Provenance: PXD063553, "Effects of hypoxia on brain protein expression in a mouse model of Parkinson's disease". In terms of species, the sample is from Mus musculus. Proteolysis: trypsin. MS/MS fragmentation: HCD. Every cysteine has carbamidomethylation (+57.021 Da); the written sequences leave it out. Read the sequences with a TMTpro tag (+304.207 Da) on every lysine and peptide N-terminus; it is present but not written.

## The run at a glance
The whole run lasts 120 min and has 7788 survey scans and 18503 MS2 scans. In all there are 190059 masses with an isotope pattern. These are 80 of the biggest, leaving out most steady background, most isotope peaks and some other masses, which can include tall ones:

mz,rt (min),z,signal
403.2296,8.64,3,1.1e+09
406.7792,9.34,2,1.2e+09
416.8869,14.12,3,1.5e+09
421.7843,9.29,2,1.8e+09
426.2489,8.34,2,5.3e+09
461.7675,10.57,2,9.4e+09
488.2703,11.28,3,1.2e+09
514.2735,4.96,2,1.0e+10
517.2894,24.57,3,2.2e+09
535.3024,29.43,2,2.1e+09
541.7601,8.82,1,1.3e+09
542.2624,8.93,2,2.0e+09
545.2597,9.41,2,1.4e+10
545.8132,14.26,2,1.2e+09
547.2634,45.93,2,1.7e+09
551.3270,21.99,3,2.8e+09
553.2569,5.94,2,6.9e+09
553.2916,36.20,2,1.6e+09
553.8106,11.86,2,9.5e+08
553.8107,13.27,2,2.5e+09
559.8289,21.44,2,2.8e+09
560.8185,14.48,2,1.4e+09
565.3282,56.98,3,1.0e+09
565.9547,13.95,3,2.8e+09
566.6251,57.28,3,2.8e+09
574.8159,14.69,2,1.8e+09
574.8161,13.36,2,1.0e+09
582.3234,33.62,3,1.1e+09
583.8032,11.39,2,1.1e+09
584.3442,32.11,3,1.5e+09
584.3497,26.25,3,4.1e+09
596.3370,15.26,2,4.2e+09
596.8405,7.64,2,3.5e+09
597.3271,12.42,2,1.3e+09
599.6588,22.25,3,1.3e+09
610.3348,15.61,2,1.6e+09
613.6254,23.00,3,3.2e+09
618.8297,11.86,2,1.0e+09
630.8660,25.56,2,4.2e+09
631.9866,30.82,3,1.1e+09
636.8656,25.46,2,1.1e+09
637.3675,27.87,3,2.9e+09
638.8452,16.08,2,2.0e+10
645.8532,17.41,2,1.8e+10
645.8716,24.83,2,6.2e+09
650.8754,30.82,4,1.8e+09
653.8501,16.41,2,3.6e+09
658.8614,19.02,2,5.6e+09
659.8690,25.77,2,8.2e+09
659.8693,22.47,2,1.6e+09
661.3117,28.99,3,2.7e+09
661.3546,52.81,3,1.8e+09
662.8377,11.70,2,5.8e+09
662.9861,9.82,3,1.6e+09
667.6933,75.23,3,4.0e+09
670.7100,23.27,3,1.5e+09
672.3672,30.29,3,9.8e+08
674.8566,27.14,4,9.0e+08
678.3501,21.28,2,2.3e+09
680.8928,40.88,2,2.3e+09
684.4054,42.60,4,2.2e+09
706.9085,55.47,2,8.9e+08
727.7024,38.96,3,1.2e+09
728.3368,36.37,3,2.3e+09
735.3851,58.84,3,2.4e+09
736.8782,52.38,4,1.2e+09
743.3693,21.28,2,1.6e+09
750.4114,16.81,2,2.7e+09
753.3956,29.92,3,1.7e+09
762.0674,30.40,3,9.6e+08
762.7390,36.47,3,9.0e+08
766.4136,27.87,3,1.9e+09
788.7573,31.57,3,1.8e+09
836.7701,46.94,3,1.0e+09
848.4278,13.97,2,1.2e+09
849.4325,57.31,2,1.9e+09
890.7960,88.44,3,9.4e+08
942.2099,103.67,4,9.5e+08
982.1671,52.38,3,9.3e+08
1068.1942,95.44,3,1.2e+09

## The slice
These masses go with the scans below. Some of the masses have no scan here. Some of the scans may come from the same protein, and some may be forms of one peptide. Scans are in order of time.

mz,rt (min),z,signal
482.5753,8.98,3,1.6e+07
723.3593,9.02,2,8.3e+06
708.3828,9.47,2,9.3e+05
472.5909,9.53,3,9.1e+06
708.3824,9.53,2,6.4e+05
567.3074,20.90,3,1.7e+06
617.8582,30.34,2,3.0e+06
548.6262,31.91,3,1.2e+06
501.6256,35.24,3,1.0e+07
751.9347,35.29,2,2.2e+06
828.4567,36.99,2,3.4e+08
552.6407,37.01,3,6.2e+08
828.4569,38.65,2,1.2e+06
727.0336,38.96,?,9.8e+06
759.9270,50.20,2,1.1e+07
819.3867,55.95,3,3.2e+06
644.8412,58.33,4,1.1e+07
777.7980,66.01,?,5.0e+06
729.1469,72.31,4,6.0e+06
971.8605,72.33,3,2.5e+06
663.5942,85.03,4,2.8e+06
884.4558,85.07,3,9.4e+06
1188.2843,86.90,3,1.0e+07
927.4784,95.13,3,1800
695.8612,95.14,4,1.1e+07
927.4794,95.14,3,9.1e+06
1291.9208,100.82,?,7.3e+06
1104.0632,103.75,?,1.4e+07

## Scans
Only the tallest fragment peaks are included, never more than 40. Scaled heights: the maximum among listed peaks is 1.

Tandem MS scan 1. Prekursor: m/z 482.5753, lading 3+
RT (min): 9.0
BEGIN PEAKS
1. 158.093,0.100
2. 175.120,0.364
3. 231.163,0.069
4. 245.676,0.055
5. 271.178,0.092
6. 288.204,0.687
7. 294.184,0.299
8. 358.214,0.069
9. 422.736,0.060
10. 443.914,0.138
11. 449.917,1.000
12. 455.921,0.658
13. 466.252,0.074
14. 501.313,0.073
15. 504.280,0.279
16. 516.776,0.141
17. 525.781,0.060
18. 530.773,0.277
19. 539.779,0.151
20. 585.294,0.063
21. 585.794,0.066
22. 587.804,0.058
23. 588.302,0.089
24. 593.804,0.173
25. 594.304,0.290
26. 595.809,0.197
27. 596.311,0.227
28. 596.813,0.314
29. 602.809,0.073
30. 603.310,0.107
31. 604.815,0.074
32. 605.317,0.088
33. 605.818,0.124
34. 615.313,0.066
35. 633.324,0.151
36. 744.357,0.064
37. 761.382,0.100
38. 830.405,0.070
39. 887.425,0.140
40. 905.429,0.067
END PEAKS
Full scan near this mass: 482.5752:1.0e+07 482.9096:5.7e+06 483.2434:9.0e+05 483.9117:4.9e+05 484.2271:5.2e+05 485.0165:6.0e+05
Peak identities: 175.120 (y1) | 288.204 (y2) | 504.280 (y4) | 633.324 (y5) | 761.382 (y6) | 231.163 (b1++) | 158.093 (y1-NH3) | 271.178 (y2-NH3) | 615.313 (y5-H2O) | 744.357 (y6-NH3) | 830.405 (y7-H3PO4) | 887.425 (y8-H3PO4) | 501.313 (b2-NH3) | 294.184 (b3-H3PO4++) | 358.214 (b4-H3PO4++) | 422.736 (b5-H3PO4++) | 466.252 (b6-H3PO4++) | 530.773 (b7-H3PO4++) | 449.917 (p-H3PO4+++)
Peptide: RGS[Phospho]QESELR
Match confidence: almost certain, 99%
Other candidates: -

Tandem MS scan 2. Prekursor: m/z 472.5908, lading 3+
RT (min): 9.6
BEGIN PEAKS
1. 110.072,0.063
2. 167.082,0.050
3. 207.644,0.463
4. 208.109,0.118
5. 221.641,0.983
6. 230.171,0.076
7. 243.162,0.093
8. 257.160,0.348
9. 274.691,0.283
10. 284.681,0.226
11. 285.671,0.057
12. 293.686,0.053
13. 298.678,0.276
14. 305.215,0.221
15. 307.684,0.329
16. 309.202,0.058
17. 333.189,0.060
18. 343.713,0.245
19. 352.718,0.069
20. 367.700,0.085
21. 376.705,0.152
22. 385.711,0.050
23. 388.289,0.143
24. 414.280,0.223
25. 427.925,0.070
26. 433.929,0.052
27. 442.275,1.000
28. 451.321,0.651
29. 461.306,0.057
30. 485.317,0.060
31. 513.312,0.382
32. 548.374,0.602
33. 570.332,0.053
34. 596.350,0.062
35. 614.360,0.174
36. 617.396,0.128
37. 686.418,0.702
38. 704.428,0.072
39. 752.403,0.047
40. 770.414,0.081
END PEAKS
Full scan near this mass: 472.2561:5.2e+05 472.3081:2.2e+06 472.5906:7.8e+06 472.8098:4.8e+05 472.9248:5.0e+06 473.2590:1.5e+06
Peak identities: 451.321 (y1) | 548.374 (y2) | 274.691 (y2++) | 442.275 (b1) | 221.641 (b1++) | 513.312 (b2) | 257.160 (b2++) | 614.360 (b3) | 307.684 (b3++) | 617.396 (y3-H3PO4) | 309.202 (y3-H3PO4++) | 704.428 (y4-H3PO4) | 352.718 (y4-H3PO4++) | 596.350 (b3-H2O) | 298.678 (b3-H2O++) | 770.414 (b5-H3PO4) | 385.711 (b5-H3PO4++) | 414.280 (a1) | 485.317 (a2) | 110.072 (Imm-H) | 305.215 (intact tag)
Peptide: HATSS[Phospho]PK
Match confidence: almost certain, 98%
Other candidates: -

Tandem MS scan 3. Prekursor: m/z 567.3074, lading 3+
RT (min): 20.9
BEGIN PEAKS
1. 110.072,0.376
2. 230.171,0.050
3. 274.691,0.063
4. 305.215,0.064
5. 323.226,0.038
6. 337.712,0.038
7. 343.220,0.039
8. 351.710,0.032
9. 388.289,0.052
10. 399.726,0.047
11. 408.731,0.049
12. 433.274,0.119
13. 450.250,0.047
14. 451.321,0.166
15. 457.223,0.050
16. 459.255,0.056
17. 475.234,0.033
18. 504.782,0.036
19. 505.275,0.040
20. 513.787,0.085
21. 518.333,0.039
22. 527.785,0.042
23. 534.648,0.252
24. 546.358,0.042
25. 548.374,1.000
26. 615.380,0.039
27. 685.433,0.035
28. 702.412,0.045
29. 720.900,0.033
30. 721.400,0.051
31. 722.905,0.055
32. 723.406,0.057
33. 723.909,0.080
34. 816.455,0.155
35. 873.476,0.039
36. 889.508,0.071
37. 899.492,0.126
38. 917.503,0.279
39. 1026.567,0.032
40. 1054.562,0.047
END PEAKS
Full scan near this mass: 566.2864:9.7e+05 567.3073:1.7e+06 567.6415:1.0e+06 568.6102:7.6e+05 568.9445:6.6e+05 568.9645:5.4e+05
Peak identities: 451.321 (y1) | 548.374 (y2) | 274.691 (y2++) | 685.433 (y3) | 343.220 (y3++) | 433.274 (b1) | 546.358 (b2) | 615.380 (b3-H3PO4) | 702.412 (b4-H3PO4) | 816.455 (b5-H3PO4) | 917.503 (b6-H3PO4) | 1054.562 (b7-H3PO4) | 527.785 (b7-H3PO4++) | 534.648 (p-H3PO4+++) | 110.072 (Imm-H) | 305.215 (intact tag)
Peptide: QLS[Phospho]SNTHPK
Match confidence: about even, 55%
Other candidates: QLSS[Phospho]NTHPK - about even, 45%

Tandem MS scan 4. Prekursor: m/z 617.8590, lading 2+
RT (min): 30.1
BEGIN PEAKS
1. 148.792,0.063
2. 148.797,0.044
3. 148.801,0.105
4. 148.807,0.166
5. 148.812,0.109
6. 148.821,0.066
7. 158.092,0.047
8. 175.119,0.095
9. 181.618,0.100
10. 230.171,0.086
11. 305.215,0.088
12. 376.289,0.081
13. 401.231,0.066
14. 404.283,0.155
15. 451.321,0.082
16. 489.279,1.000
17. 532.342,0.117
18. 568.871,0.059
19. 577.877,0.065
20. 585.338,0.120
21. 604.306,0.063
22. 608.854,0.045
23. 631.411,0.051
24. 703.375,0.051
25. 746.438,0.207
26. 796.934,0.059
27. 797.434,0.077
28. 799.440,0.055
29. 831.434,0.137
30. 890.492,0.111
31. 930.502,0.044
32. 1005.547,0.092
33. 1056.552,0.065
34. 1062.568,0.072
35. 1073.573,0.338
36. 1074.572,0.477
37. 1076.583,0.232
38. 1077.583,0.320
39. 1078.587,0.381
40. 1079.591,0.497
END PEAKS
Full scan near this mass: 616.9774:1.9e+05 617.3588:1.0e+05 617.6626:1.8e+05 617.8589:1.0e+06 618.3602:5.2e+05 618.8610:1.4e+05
Peak identities: 175.119 (y1) | 489.279 (y5) | 604.306 (y6) | 703.375 (y7) | 831.434 (y8) | 404.283 (b1) | 532.342 (b2) | 631.411 (b3) | 746.438 (b4) | 890.492 (b6) | 158.092 (y1-NH3) | 376.289 (a1) | 608.854 (p-H2O++) | 305.215 (intact tag)
Peptide: VQVDGSIGR
Match confidence: almost certain, 99%
Other candidates: -

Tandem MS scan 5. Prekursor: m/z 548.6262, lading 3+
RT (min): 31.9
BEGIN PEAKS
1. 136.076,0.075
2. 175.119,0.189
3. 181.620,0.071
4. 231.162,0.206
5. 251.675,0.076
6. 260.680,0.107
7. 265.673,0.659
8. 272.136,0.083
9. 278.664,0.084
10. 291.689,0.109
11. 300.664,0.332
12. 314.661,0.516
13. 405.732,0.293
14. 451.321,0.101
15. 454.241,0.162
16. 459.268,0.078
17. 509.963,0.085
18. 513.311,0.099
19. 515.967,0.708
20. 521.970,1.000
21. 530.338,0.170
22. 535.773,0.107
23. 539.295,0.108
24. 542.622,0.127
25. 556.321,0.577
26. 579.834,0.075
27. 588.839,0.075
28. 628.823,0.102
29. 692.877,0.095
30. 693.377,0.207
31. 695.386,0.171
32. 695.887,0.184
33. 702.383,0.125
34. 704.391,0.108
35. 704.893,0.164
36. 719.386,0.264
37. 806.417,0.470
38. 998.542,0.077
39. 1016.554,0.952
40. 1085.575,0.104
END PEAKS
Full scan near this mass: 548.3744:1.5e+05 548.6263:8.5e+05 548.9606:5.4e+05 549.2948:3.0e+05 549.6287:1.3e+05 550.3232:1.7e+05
Peak identities: 175.119 (y1) | 459.268 (y4) | 556.321 (y5) | 278.664 (y5++) | 719.386 (y6) | 806.417 (y7) | 1016.554 (y9) | 231.162 (b1++) | 314.661 (b2++) | 628.823 (b8++) | 272.136 (y2-NH3) | 539.295 (y5-NH3) | 998.542 (y9-H2O) | 1085.575 (y10-H3PO4) | 530.338 (b2-H3PO4) | 265.673 (b2-H3PO4++) | 454.241 (b5-H2O++) | 535.773 (b6-H2O++) | 579.834 (b8-H3PO4++) | 515.967 (p-H3PO4+++) | 542.622 (p-H2O+++) | 136.076 (Imm-Y)
Peptide: RS[Phospho]PLSYPAVNR
Match confidence: almost certain, 99%
Other candidates: -

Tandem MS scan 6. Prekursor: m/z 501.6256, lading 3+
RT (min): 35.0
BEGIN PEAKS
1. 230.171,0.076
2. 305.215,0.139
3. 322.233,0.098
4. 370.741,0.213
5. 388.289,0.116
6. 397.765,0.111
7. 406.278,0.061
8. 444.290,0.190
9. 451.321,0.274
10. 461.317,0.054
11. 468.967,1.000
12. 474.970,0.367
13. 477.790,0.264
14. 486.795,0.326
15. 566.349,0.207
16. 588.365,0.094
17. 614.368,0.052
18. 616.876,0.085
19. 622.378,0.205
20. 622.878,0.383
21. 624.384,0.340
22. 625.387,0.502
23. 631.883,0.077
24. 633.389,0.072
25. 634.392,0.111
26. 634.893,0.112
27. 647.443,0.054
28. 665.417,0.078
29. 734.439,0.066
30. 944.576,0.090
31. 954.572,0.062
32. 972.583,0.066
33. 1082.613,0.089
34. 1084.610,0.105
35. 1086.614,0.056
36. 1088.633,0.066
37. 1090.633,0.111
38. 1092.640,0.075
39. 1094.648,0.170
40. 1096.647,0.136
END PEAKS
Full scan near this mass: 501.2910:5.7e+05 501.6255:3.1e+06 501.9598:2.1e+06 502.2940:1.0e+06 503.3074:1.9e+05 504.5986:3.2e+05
Peak identities: 451.321 (y1) | 566.349 (y2) | 665.417 (y3) | 461.317 (b1) | 734.439 (y4-H3PO4) | 944.576 (y6-H3PO4) | 370.741 (b4-H3PO4++) | 954.572 (b6-H3PO4) | 477.790 (b6-H3PO4++) | 468.967 (p-H3PO4+++) | 305.215 (intact tag)
Peptide: RPLS[Phospho]VDK
Match confidence: almost certain, 99%
Other candidates: -

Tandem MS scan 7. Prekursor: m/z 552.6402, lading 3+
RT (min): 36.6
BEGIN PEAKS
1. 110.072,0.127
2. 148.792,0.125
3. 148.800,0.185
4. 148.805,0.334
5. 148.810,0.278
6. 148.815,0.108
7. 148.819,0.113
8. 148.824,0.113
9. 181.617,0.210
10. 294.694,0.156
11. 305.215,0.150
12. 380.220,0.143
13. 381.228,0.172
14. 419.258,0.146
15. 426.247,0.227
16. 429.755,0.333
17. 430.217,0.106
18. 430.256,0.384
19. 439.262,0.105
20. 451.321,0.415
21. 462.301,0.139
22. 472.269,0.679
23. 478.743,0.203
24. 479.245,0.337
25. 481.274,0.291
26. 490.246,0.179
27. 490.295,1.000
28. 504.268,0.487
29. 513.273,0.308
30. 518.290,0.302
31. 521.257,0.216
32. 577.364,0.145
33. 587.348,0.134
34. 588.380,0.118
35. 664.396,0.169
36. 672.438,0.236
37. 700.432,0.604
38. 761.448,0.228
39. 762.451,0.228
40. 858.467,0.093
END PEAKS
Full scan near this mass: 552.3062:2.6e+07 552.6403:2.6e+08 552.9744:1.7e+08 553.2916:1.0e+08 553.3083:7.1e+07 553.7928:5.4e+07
Peak identities: 451.321 (y1) | 430.217 (y5++) | 478.743 (y6++) | 419.258 (b2) | 490.295 (b3) | 587.348 (b4) | 700.432 (b5) | 577.364 (y3-H3PO4) | 664.396 (y4-H3PO4) | 761.448 (y5-H3PO4) | 381.228 (y5-H3PO4++) | 429.755 (y6-H3PO4++) | 462.301 (a3) | 672.438 (a5) | 305.215 (intact tag)
Peptide: GGAPLPPSGS[Phospho]K
Match confidence: highly likely, 85%
Other candidates: GGAPLPPS[Phospho]GSK - less likely, 15%

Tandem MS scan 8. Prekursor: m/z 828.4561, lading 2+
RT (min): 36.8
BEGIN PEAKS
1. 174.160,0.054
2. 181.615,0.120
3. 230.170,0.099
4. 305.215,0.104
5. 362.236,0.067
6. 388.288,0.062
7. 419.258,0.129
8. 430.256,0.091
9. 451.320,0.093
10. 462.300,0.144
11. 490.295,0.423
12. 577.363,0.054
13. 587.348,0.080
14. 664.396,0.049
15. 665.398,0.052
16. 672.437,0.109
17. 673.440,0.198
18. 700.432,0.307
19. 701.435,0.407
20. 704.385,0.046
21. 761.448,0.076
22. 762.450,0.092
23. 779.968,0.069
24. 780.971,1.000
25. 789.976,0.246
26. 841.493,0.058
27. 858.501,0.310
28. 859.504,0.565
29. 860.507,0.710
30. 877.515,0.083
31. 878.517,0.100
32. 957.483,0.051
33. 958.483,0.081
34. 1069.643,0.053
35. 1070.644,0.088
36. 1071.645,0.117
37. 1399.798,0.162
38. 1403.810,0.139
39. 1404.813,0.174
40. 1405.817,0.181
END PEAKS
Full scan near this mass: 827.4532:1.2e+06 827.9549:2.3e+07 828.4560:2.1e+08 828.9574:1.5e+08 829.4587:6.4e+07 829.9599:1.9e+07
The same neutral mass as scan 7, in a different charge state and at about the same time. The peaks in common include that scan's b2, b3, b4, b5 and y1.
Peak identities: 451.320 (y1) | 362.236 (b1) | 419.258 (b2) | 490.295 (b3) | 587.348 (b4) | 700.432 (b5) | 577.363 (y3-H3PO4) | 664.396 (y4-H3PO4) | 761.448 (y5-H3PO4) | 858.501 (y6-H3PO4) | 462.300 (a3) | 672.437 (a5) | 305.215 (intact tag)
Peptide: GGAPLPPSGS[Phospho]K
Match confidence: more likely than not, 70%
Other candidates: GGAPLPPS[Phospho]GSK - less likely, 30%

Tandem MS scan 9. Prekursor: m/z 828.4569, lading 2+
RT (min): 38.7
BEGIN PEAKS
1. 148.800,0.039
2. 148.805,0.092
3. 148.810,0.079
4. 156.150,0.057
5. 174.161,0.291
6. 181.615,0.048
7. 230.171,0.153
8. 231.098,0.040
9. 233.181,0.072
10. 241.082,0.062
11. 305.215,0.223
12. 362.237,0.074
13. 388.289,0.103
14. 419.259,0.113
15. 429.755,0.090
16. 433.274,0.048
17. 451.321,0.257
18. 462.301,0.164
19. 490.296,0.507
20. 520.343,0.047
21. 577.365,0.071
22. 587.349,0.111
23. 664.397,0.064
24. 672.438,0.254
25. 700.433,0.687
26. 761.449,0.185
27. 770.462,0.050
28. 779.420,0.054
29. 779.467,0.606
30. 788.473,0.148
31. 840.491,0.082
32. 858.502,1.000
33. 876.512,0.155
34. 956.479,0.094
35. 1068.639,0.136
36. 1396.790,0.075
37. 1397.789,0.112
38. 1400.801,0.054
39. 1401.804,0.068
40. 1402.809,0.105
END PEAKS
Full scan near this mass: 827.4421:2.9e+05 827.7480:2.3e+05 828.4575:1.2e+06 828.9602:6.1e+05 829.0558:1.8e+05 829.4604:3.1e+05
The same neutral mass as scan 7, at another charge, but 2 min later. Shared peaks include that scan's b2, b3, b4, b5 and y1.
Peak identities: 451.321 (y1) | 956.479 (y6) | 362.237 (b1) | 419.259 (b2) | 490.296 (b3) | 587.349 (b4) | 700.433 (b5) | 520.343 (y2-H3PO4) | 577.365 (y3-H3PO4) | 664.397 (y4-H3PO4) | 761.449 (y5-H3PO4) | 858.502 (y6-H3PO4) | 429.755 (y6-H3PO4++) | 1068.639 (y8-H3PO4) | 462.301 (a3) | 672.438 (a5) | 779.467 (p-H3PO4++) | 305.215 (intact tag)
Peptide: GGAPLPPSGS[Phospho]K
Match confidence: highly likely, 95%
Other candidates: -

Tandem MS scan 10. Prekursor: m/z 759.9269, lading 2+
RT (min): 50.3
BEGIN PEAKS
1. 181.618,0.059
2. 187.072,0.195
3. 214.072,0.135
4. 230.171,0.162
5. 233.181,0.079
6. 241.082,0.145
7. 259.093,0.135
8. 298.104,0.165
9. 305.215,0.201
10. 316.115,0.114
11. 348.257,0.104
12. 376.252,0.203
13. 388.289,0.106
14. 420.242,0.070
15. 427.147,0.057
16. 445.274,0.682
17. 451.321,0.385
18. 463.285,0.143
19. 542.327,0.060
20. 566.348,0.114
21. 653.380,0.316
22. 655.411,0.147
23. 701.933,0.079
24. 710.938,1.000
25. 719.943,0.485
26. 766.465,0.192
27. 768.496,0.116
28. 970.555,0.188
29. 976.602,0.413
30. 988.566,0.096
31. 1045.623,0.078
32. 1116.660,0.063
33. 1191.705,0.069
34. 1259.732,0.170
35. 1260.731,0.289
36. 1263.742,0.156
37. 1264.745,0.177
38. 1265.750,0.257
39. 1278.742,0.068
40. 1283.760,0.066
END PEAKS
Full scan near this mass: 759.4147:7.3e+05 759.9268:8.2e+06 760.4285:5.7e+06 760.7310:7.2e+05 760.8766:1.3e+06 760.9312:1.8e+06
Peak identities: 451.321 (y1) | 566.348 (y2) | 653.380 (y3) | 766.465 (y4) | 976.602 (y6) | 376.252 (b1) | 1045.623 (y7-H3PO4) | 445.274 (b2-H3PO4) | 542.327 (b3-H3PO4) | 655.411 (b4-H3PO4) | 768.496 (b5-H3PO4) | 970.555 (b7-H3PO4) | 348.257 (a1) | 710.938 (p-H3PO4++) | 305.215 (intact tag)
Peptide: AS[Phospho]PLLSDK
Match confidence: almost certain, 99%
Other candidates: -

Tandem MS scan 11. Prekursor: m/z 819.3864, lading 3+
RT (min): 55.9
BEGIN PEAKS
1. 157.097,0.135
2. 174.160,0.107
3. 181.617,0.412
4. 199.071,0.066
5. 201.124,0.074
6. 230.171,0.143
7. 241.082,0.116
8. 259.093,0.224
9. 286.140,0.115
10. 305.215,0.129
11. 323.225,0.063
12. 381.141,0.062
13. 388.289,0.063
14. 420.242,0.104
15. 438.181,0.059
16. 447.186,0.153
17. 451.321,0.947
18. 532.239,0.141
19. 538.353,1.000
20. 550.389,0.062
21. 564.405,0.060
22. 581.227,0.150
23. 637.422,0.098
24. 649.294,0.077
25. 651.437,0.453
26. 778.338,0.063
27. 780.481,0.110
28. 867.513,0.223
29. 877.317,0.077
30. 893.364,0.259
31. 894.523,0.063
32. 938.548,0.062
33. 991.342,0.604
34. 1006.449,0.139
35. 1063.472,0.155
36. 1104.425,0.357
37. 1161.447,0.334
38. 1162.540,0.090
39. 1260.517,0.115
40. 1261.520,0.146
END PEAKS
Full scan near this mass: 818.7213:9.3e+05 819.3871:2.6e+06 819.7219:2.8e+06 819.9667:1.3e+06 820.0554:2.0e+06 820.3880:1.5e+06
Peak identities: 451.321 (y1) | 538.353 (y2) | 651.437 (y3) | 780.481 (y4) | 867.513 (y5) | 938.548 (y6) | 420.242 (b1) | 991.342 (b5) | 1104.425 (b6) | 1161.447 (b7) | 1260.517 (b8) | 649.294 (b3-H3PO4) | 778.338 (b4-H3PO4) | 893.364 (b5-H3PO4) | 1006.449 (b6-H3PO4) | 1063.472 (b7-H3PO4) | 1162.540 (b8-H3PO4) | 157.097 (internal GV) | 201.124 (internal LS) | 241.082 (internal EE-H2O) | 259.093 (internal EE) | 286.140 (internal DIG) | 305.215 (intact tag) | 1261.520 (b8 iso1)
Peptide: DS[Phospho]CEDIGVEEASELSK
Match confidence: almost certain, 99%
Other candidates: -

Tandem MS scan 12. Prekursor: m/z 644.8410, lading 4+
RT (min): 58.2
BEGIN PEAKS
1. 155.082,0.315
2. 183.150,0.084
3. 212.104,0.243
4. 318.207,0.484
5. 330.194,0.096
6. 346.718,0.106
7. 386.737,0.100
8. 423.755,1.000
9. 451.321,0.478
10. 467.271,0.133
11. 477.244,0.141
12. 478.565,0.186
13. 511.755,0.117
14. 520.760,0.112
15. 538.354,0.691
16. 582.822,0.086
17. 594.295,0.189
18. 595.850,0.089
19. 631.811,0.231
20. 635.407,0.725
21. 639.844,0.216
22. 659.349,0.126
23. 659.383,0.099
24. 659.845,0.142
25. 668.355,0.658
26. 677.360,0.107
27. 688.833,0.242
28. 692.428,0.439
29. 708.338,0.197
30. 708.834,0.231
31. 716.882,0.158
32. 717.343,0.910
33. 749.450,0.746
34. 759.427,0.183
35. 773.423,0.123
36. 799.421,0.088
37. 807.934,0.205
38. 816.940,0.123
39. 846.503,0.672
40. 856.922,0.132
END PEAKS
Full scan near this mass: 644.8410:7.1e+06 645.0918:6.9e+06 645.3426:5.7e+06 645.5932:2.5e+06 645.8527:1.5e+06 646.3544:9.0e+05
Peak identities: 451.321 (y1) | 538.354 (y2) | 635.407 (y3) | 318.207 (y3++) | 692.428 (y4) | 346.718 (y4++) | 749.450 (y5) | 846.503 (y6) | 423.755 (y6++) | 467.271 (y7++) | 631.811 (b8++) | 688.833 (b9++) | 717.343 (b10++) | 659.383 (b3-H3PO4) | 330.194 (b3-H3PO4++) | 386.737 (b4-H3PO4++) | 477.244 (b5-H2O++) | 520.760 (b6-H2O++) | 594.295 (b7-H2O++) | 582.822 (b8-H3PO4++) | 639.844 (b9-H3PO4++) | 668.355 (b10-H3PO4++) | 708.338 (b10-H2O++) | 708.834 (b10-NH3++) | 716.882 (b11-H3PO4++) | 773.423 (b12-H3PO4++) | 816.940 (b13-H3PO4++) | 856.922 (b13-H2O++) | 155.082 (internal GP) | 212.104 (internal PGG)
Peptide: RES[Phospho]LTSFGNGPLSPGGPSK
Match confidence: highly likely, 95%
Other candidates: -

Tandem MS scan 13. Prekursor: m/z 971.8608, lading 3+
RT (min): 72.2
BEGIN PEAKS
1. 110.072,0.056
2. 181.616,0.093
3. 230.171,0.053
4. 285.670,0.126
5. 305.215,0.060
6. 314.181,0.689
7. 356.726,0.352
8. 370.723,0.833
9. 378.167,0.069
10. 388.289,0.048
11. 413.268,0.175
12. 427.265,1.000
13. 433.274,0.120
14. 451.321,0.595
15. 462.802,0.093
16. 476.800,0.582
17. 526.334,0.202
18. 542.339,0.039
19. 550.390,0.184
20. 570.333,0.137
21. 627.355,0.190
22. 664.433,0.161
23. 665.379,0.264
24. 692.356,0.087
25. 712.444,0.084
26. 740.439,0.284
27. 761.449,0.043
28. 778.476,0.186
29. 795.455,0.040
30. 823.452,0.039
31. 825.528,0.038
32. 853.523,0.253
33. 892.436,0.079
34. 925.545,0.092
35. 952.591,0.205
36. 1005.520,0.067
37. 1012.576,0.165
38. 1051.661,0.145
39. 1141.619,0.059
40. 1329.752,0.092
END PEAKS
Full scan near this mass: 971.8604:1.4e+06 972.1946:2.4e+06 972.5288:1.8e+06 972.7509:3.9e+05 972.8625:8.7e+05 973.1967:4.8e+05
Peak identities: 451.321 (y1) | 550.390 (y2) | 664.433 (y3) | 778.476 (y4) | 925.545 (y5) | 1012.576 (y6) | 1141.619 (y7) | 433.274 (b2) | 570.333 (b3) | 285.670 (b3++) | 627.355 (b4) | 314.181 (b4++) | 740.439 (b5) | 370.723 (b5++) | 853.523 (b6) | 427.265 (b6++) | 952.591 (b7) | 476.800 (b7++) | 1051.661 (b8) | 526.334 (b8++) | 1329.752 (b10) | 665.379 (b10++) | 761.449 (y4-NH3) | 542.339 (a3) | 712.444 (a5) | 825.528 (a6) | 378.167 (internal VYD) | 110.072 (Imm-H) | 305.215 (intact tag)
Peptide: GAHGIIVVYDVTDQESFNNVK
Match confidence: almost certain, 99%
Other candidates: -

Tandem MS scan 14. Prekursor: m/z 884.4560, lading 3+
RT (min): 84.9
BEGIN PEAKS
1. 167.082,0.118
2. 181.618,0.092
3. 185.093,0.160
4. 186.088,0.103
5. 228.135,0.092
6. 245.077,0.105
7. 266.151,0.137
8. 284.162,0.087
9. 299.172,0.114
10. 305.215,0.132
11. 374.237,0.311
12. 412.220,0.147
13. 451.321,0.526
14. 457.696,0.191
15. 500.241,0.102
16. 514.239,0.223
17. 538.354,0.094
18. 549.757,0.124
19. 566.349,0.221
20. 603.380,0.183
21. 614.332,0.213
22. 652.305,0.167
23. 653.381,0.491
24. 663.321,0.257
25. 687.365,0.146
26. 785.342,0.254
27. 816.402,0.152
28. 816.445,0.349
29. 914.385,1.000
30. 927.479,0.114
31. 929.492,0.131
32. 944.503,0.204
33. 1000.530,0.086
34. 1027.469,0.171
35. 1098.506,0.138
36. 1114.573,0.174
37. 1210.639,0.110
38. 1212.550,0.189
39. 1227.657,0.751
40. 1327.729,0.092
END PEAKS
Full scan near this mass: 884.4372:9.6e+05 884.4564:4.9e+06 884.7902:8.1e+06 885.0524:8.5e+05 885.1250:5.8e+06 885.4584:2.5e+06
Peak identities: 451.321 (y1) | 566.349 (y2) | 653.381 (y3) | 816.445 (y4) | 944.503 (y5) | 1227.657 (y8) | 614.332 (y8++) | 785.342 (b4) | 914.385 (b5) | 1027.469 (b6) | 1098.506 (b7) | 1212.550 (b8) | 927.479 (y5-NH3) | 1210.639 (y8-NH3) | 652.305 (b3-H2O) | 687.365 (b4-H3PO4) | 816.402 (b5-H3PO4) | 929.492 (b6-H3PO4) | 1000.530 (b7-H3PO4) | 1114.573 (b8-H3PO4) | 167.082 (internal PS-H2O) | 185.093 (internal PS) | 186.088 (internal AN) | 228.135 (internal NL) | 245.077 (internal DE) | 266.151 (internal VPS-H2O) | 284.162 (internal VPS) | 299.172 (internal IAN) | 412.220 (internal PSVQ) | 305.215 (intact tag)
Peptide: S[Phospho]PTDEIANLVPSVQYSDK
Match confidence: almost certain, 98%
Other candidates: -

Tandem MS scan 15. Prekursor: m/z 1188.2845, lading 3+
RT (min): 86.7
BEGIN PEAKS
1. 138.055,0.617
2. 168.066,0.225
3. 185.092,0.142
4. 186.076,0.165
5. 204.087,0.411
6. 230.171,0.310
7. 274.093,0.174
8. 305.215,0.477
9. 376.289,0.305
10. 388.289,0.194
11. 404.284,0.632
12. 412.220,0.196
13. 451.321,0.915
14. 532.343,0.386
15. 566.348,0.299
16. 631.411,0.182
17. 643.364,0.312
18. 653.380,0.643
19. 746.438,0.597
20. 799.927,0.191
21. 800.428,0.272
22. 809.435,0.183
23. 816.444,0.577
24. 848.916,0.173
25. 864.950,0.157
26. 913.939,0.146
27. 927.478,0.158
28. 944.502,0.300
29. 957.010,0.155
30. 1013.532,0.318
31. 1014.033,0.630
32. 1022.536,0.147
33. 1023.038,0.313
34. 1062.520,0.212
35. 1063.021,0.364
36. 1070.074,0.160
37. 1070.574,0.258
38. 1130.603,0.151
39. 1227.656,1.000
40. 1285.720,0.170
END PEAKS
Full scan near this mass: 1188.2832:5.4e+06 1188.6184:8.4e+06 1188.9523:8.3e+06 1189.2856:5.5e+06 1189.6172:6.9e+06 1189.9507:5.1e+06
Against scan 14, the neutral mass is about 911.49 Da heavier. Shared peaks include that scan's y1, y2, y3, y4, y5 and y8.
Peak identities: 451.321 (y1) | 566.348 (y2) | 653.380 (y3) | 816.444 (y4) | 944.502 (y5) | 1130.603 (y7) | 1227.656 (y8) | 404.284 (b1) | 532.343 (b2) | 631.411 (b3) | 746.438 (b4) | 848.916 (b13++) | 1062.520 (b17++) | 927.478 (y5-NH3) | 1285.720 (b10-H3PO4) | 643.364 (b10-H3PO4++) | 799.927 (b13-H3PO4++) | 1013.532 (b17-H3PO4++) | 1070.074 (b18-H3PO4++) | 376.289 (a1) | 185.092 (internal PS) | 412.220 (internal PSVQ) | 305.215 (intact tag) | 800.428 (b13-H3PO4++ iso1) | 1014.033 (b17-H3PO4++ iso1) | 1063.021 (b17++ iso1) | 1070.574 (b18-H3PO4++ iso1)
Peptide: VQVDGSIGRS[Phospho]PTDEIANLVPSVQYSDK
Match confidence: about even, 55%
Other candidates: VQVDGS[Phospho]IGRSPTDEIANLVPSVQYSDK - about even, 45%

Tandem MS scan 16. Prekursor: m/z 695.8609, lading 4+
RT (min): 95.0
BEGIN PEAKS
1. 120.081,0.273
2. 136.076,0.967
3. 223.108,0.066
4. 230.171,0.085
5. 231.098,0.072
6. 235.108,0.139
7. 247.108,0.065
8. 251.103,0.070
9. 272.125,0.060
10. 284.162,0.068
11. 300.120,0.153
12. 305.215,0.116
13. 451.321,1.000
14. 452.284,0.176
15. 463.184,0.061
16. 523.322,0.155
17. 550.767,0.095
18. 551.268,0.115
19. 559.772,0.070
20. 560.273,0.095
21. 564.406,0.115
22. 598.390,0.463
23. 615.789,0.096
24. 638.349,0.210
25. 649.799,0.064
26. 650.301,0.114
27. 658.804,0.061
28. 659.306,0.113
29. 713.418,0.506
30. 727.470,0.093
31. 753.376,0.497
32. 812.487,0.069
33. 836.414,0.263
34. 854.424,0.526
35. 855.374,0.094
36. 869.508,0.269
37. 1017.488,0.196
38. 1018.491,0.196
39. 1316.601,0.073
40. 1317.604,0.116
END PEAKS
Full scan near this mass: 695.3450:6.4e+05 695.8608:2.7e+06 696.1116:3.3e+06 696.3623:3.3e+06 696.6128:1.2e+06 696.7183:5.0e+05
Peak identities: 451.321 (y1) | 598.390 (y2) | 713.418 (y3) | 812.487 (y4) | 869.508 (y5) | 452.284 (b1) | 523.322 (b2) | 638.349 (b3) | 753.376 (b4) | 854.424 (b5) | 1017.488 (b6) | 836.414 (b5-H2O) | 1316.601 (b9-H2O) | 223.108 (internal SY-CO) | 231.098 (internal TE) | 251.103 (internal SY) | 272.125 (internal GVD) | 120.081 (Imm-F) | 136.076 (Imm-Y) | 305.215 (intact tag) | 1018.491 (b6 iso1) | 1317.604 (b9-H2O iso1)
Peptide: FADDTYTESYISTIGVDFK
Match confidence: almost certain, 99%
Other candidates: -

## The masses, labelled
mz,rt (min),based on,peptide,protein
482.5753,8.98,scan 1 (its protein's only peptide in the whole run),RGS[Phospho]QESELR,Camk1d (or a close relative) (rests on one peptide)
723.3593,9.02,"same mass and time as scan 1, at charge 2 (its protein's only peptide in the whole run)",RGS[Phospho]QESELR,Camk1d (or a close relative) (rests on one peptide)
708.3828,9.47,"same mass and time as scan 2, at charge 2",HATSS[Phospho]PK,Adcy9
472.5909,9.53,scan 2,HATSS[Phospho]PK,Adcy9
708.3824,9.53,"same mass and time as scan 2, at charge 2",HATSS[Phospho]PK,Adcy9
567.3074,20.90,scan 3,QLS[Phospho]SNTHPK (site uncertain),Adcy9
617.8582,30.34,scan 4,VQVDGSIGR,Adcy9
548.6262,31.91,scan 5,RS[Phospho]PLSYPAVNR,Dock4
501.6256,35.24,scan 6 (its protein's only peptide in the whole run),RPLS[Phospho]VDK,Crtc1 (rests on one peptide)
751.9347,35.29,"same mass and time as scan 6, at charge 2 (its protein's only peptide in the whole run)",RPLS[Phospho]VDK,Crtc1 (rests on one peptide)
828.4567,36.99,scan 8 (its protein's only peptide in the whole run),GGAPLPPSGS[Phospho]K (site uncertain),Slc32a1 (rests on one peptide)
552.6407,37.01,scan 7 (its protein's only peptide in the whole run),GGAPLPPSGS[Phospho]K (site uncertain),Slc32a1 (rests on one peptide)
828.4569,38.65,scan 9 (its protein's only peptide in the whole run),GGAPLPPSGS[Phospho]K,Slc32a1 (rests on one peptide)
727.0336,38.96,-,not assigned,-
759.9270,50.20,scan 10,AS[Phospho]PLLSDK,Dock4
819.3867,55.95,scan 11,DS[Phospho]CEDIGVEEASELSK,Adcy9
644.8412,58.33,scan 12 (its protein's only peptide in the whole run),RES[Phospho]LTSFGNGPLSPGGPSK,Itpr1 (rests on one peptide)
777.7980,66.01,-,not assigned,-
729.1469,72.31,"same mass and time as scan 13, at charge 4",GAHGIIVVYDVTDQESFNNVK,Rab1a
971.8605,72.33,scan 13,GAHGIIVVYDVTDQESFNNVK,Rab1a
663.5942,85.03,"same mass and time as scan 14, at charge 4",S[Phospho]PTDEIANLVPSVQYSDK,Adcy9
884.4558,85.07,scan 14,S[Phospho]PTDEIANLVPSVQYSDK,Adcy9
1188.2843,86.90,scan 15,VQVDGSIGRS[Phospho]PTDEIANLVPSVQYSDK (site uncertain),Adcy9
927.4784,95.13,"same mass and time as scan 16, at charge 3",FADDTYTESYISTIGVDFK,Rab1a (or a close relative)
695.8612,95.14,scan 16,FADDTYTESYISTIGVDFK,Rab1a (or a close relative)
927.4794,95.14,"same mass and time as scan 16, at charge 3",FADDTYTESYISTIGVDFK,Rab1a (or a close relative)
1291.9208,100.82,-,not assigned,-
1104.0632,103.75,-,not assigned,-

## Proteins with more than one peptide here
- Scans 2, 3, 4, 11, 14 and 15: 6 peptides of Adenylate cyclase type 9 (Adcy9, P51830). These scans cover residues 36-44, 361-367, 1264-1290 and 1331-1346 of its 1353 residues.
- Scans 5 and 10: 2 peptides of Dedicator of cytokinesis protein 4 (Dock4, P59764). These scans cover residues 1639-1649 and 1708-1715 of its 1978 residues.
- Scans 13 and 16: 2 peptides of Ras-related protein Rab-1A (Rab1a, P62821). These scans cover residues 31-49 and 83-103 of its 205 residues. 1 of the peptides could also come from a close relative.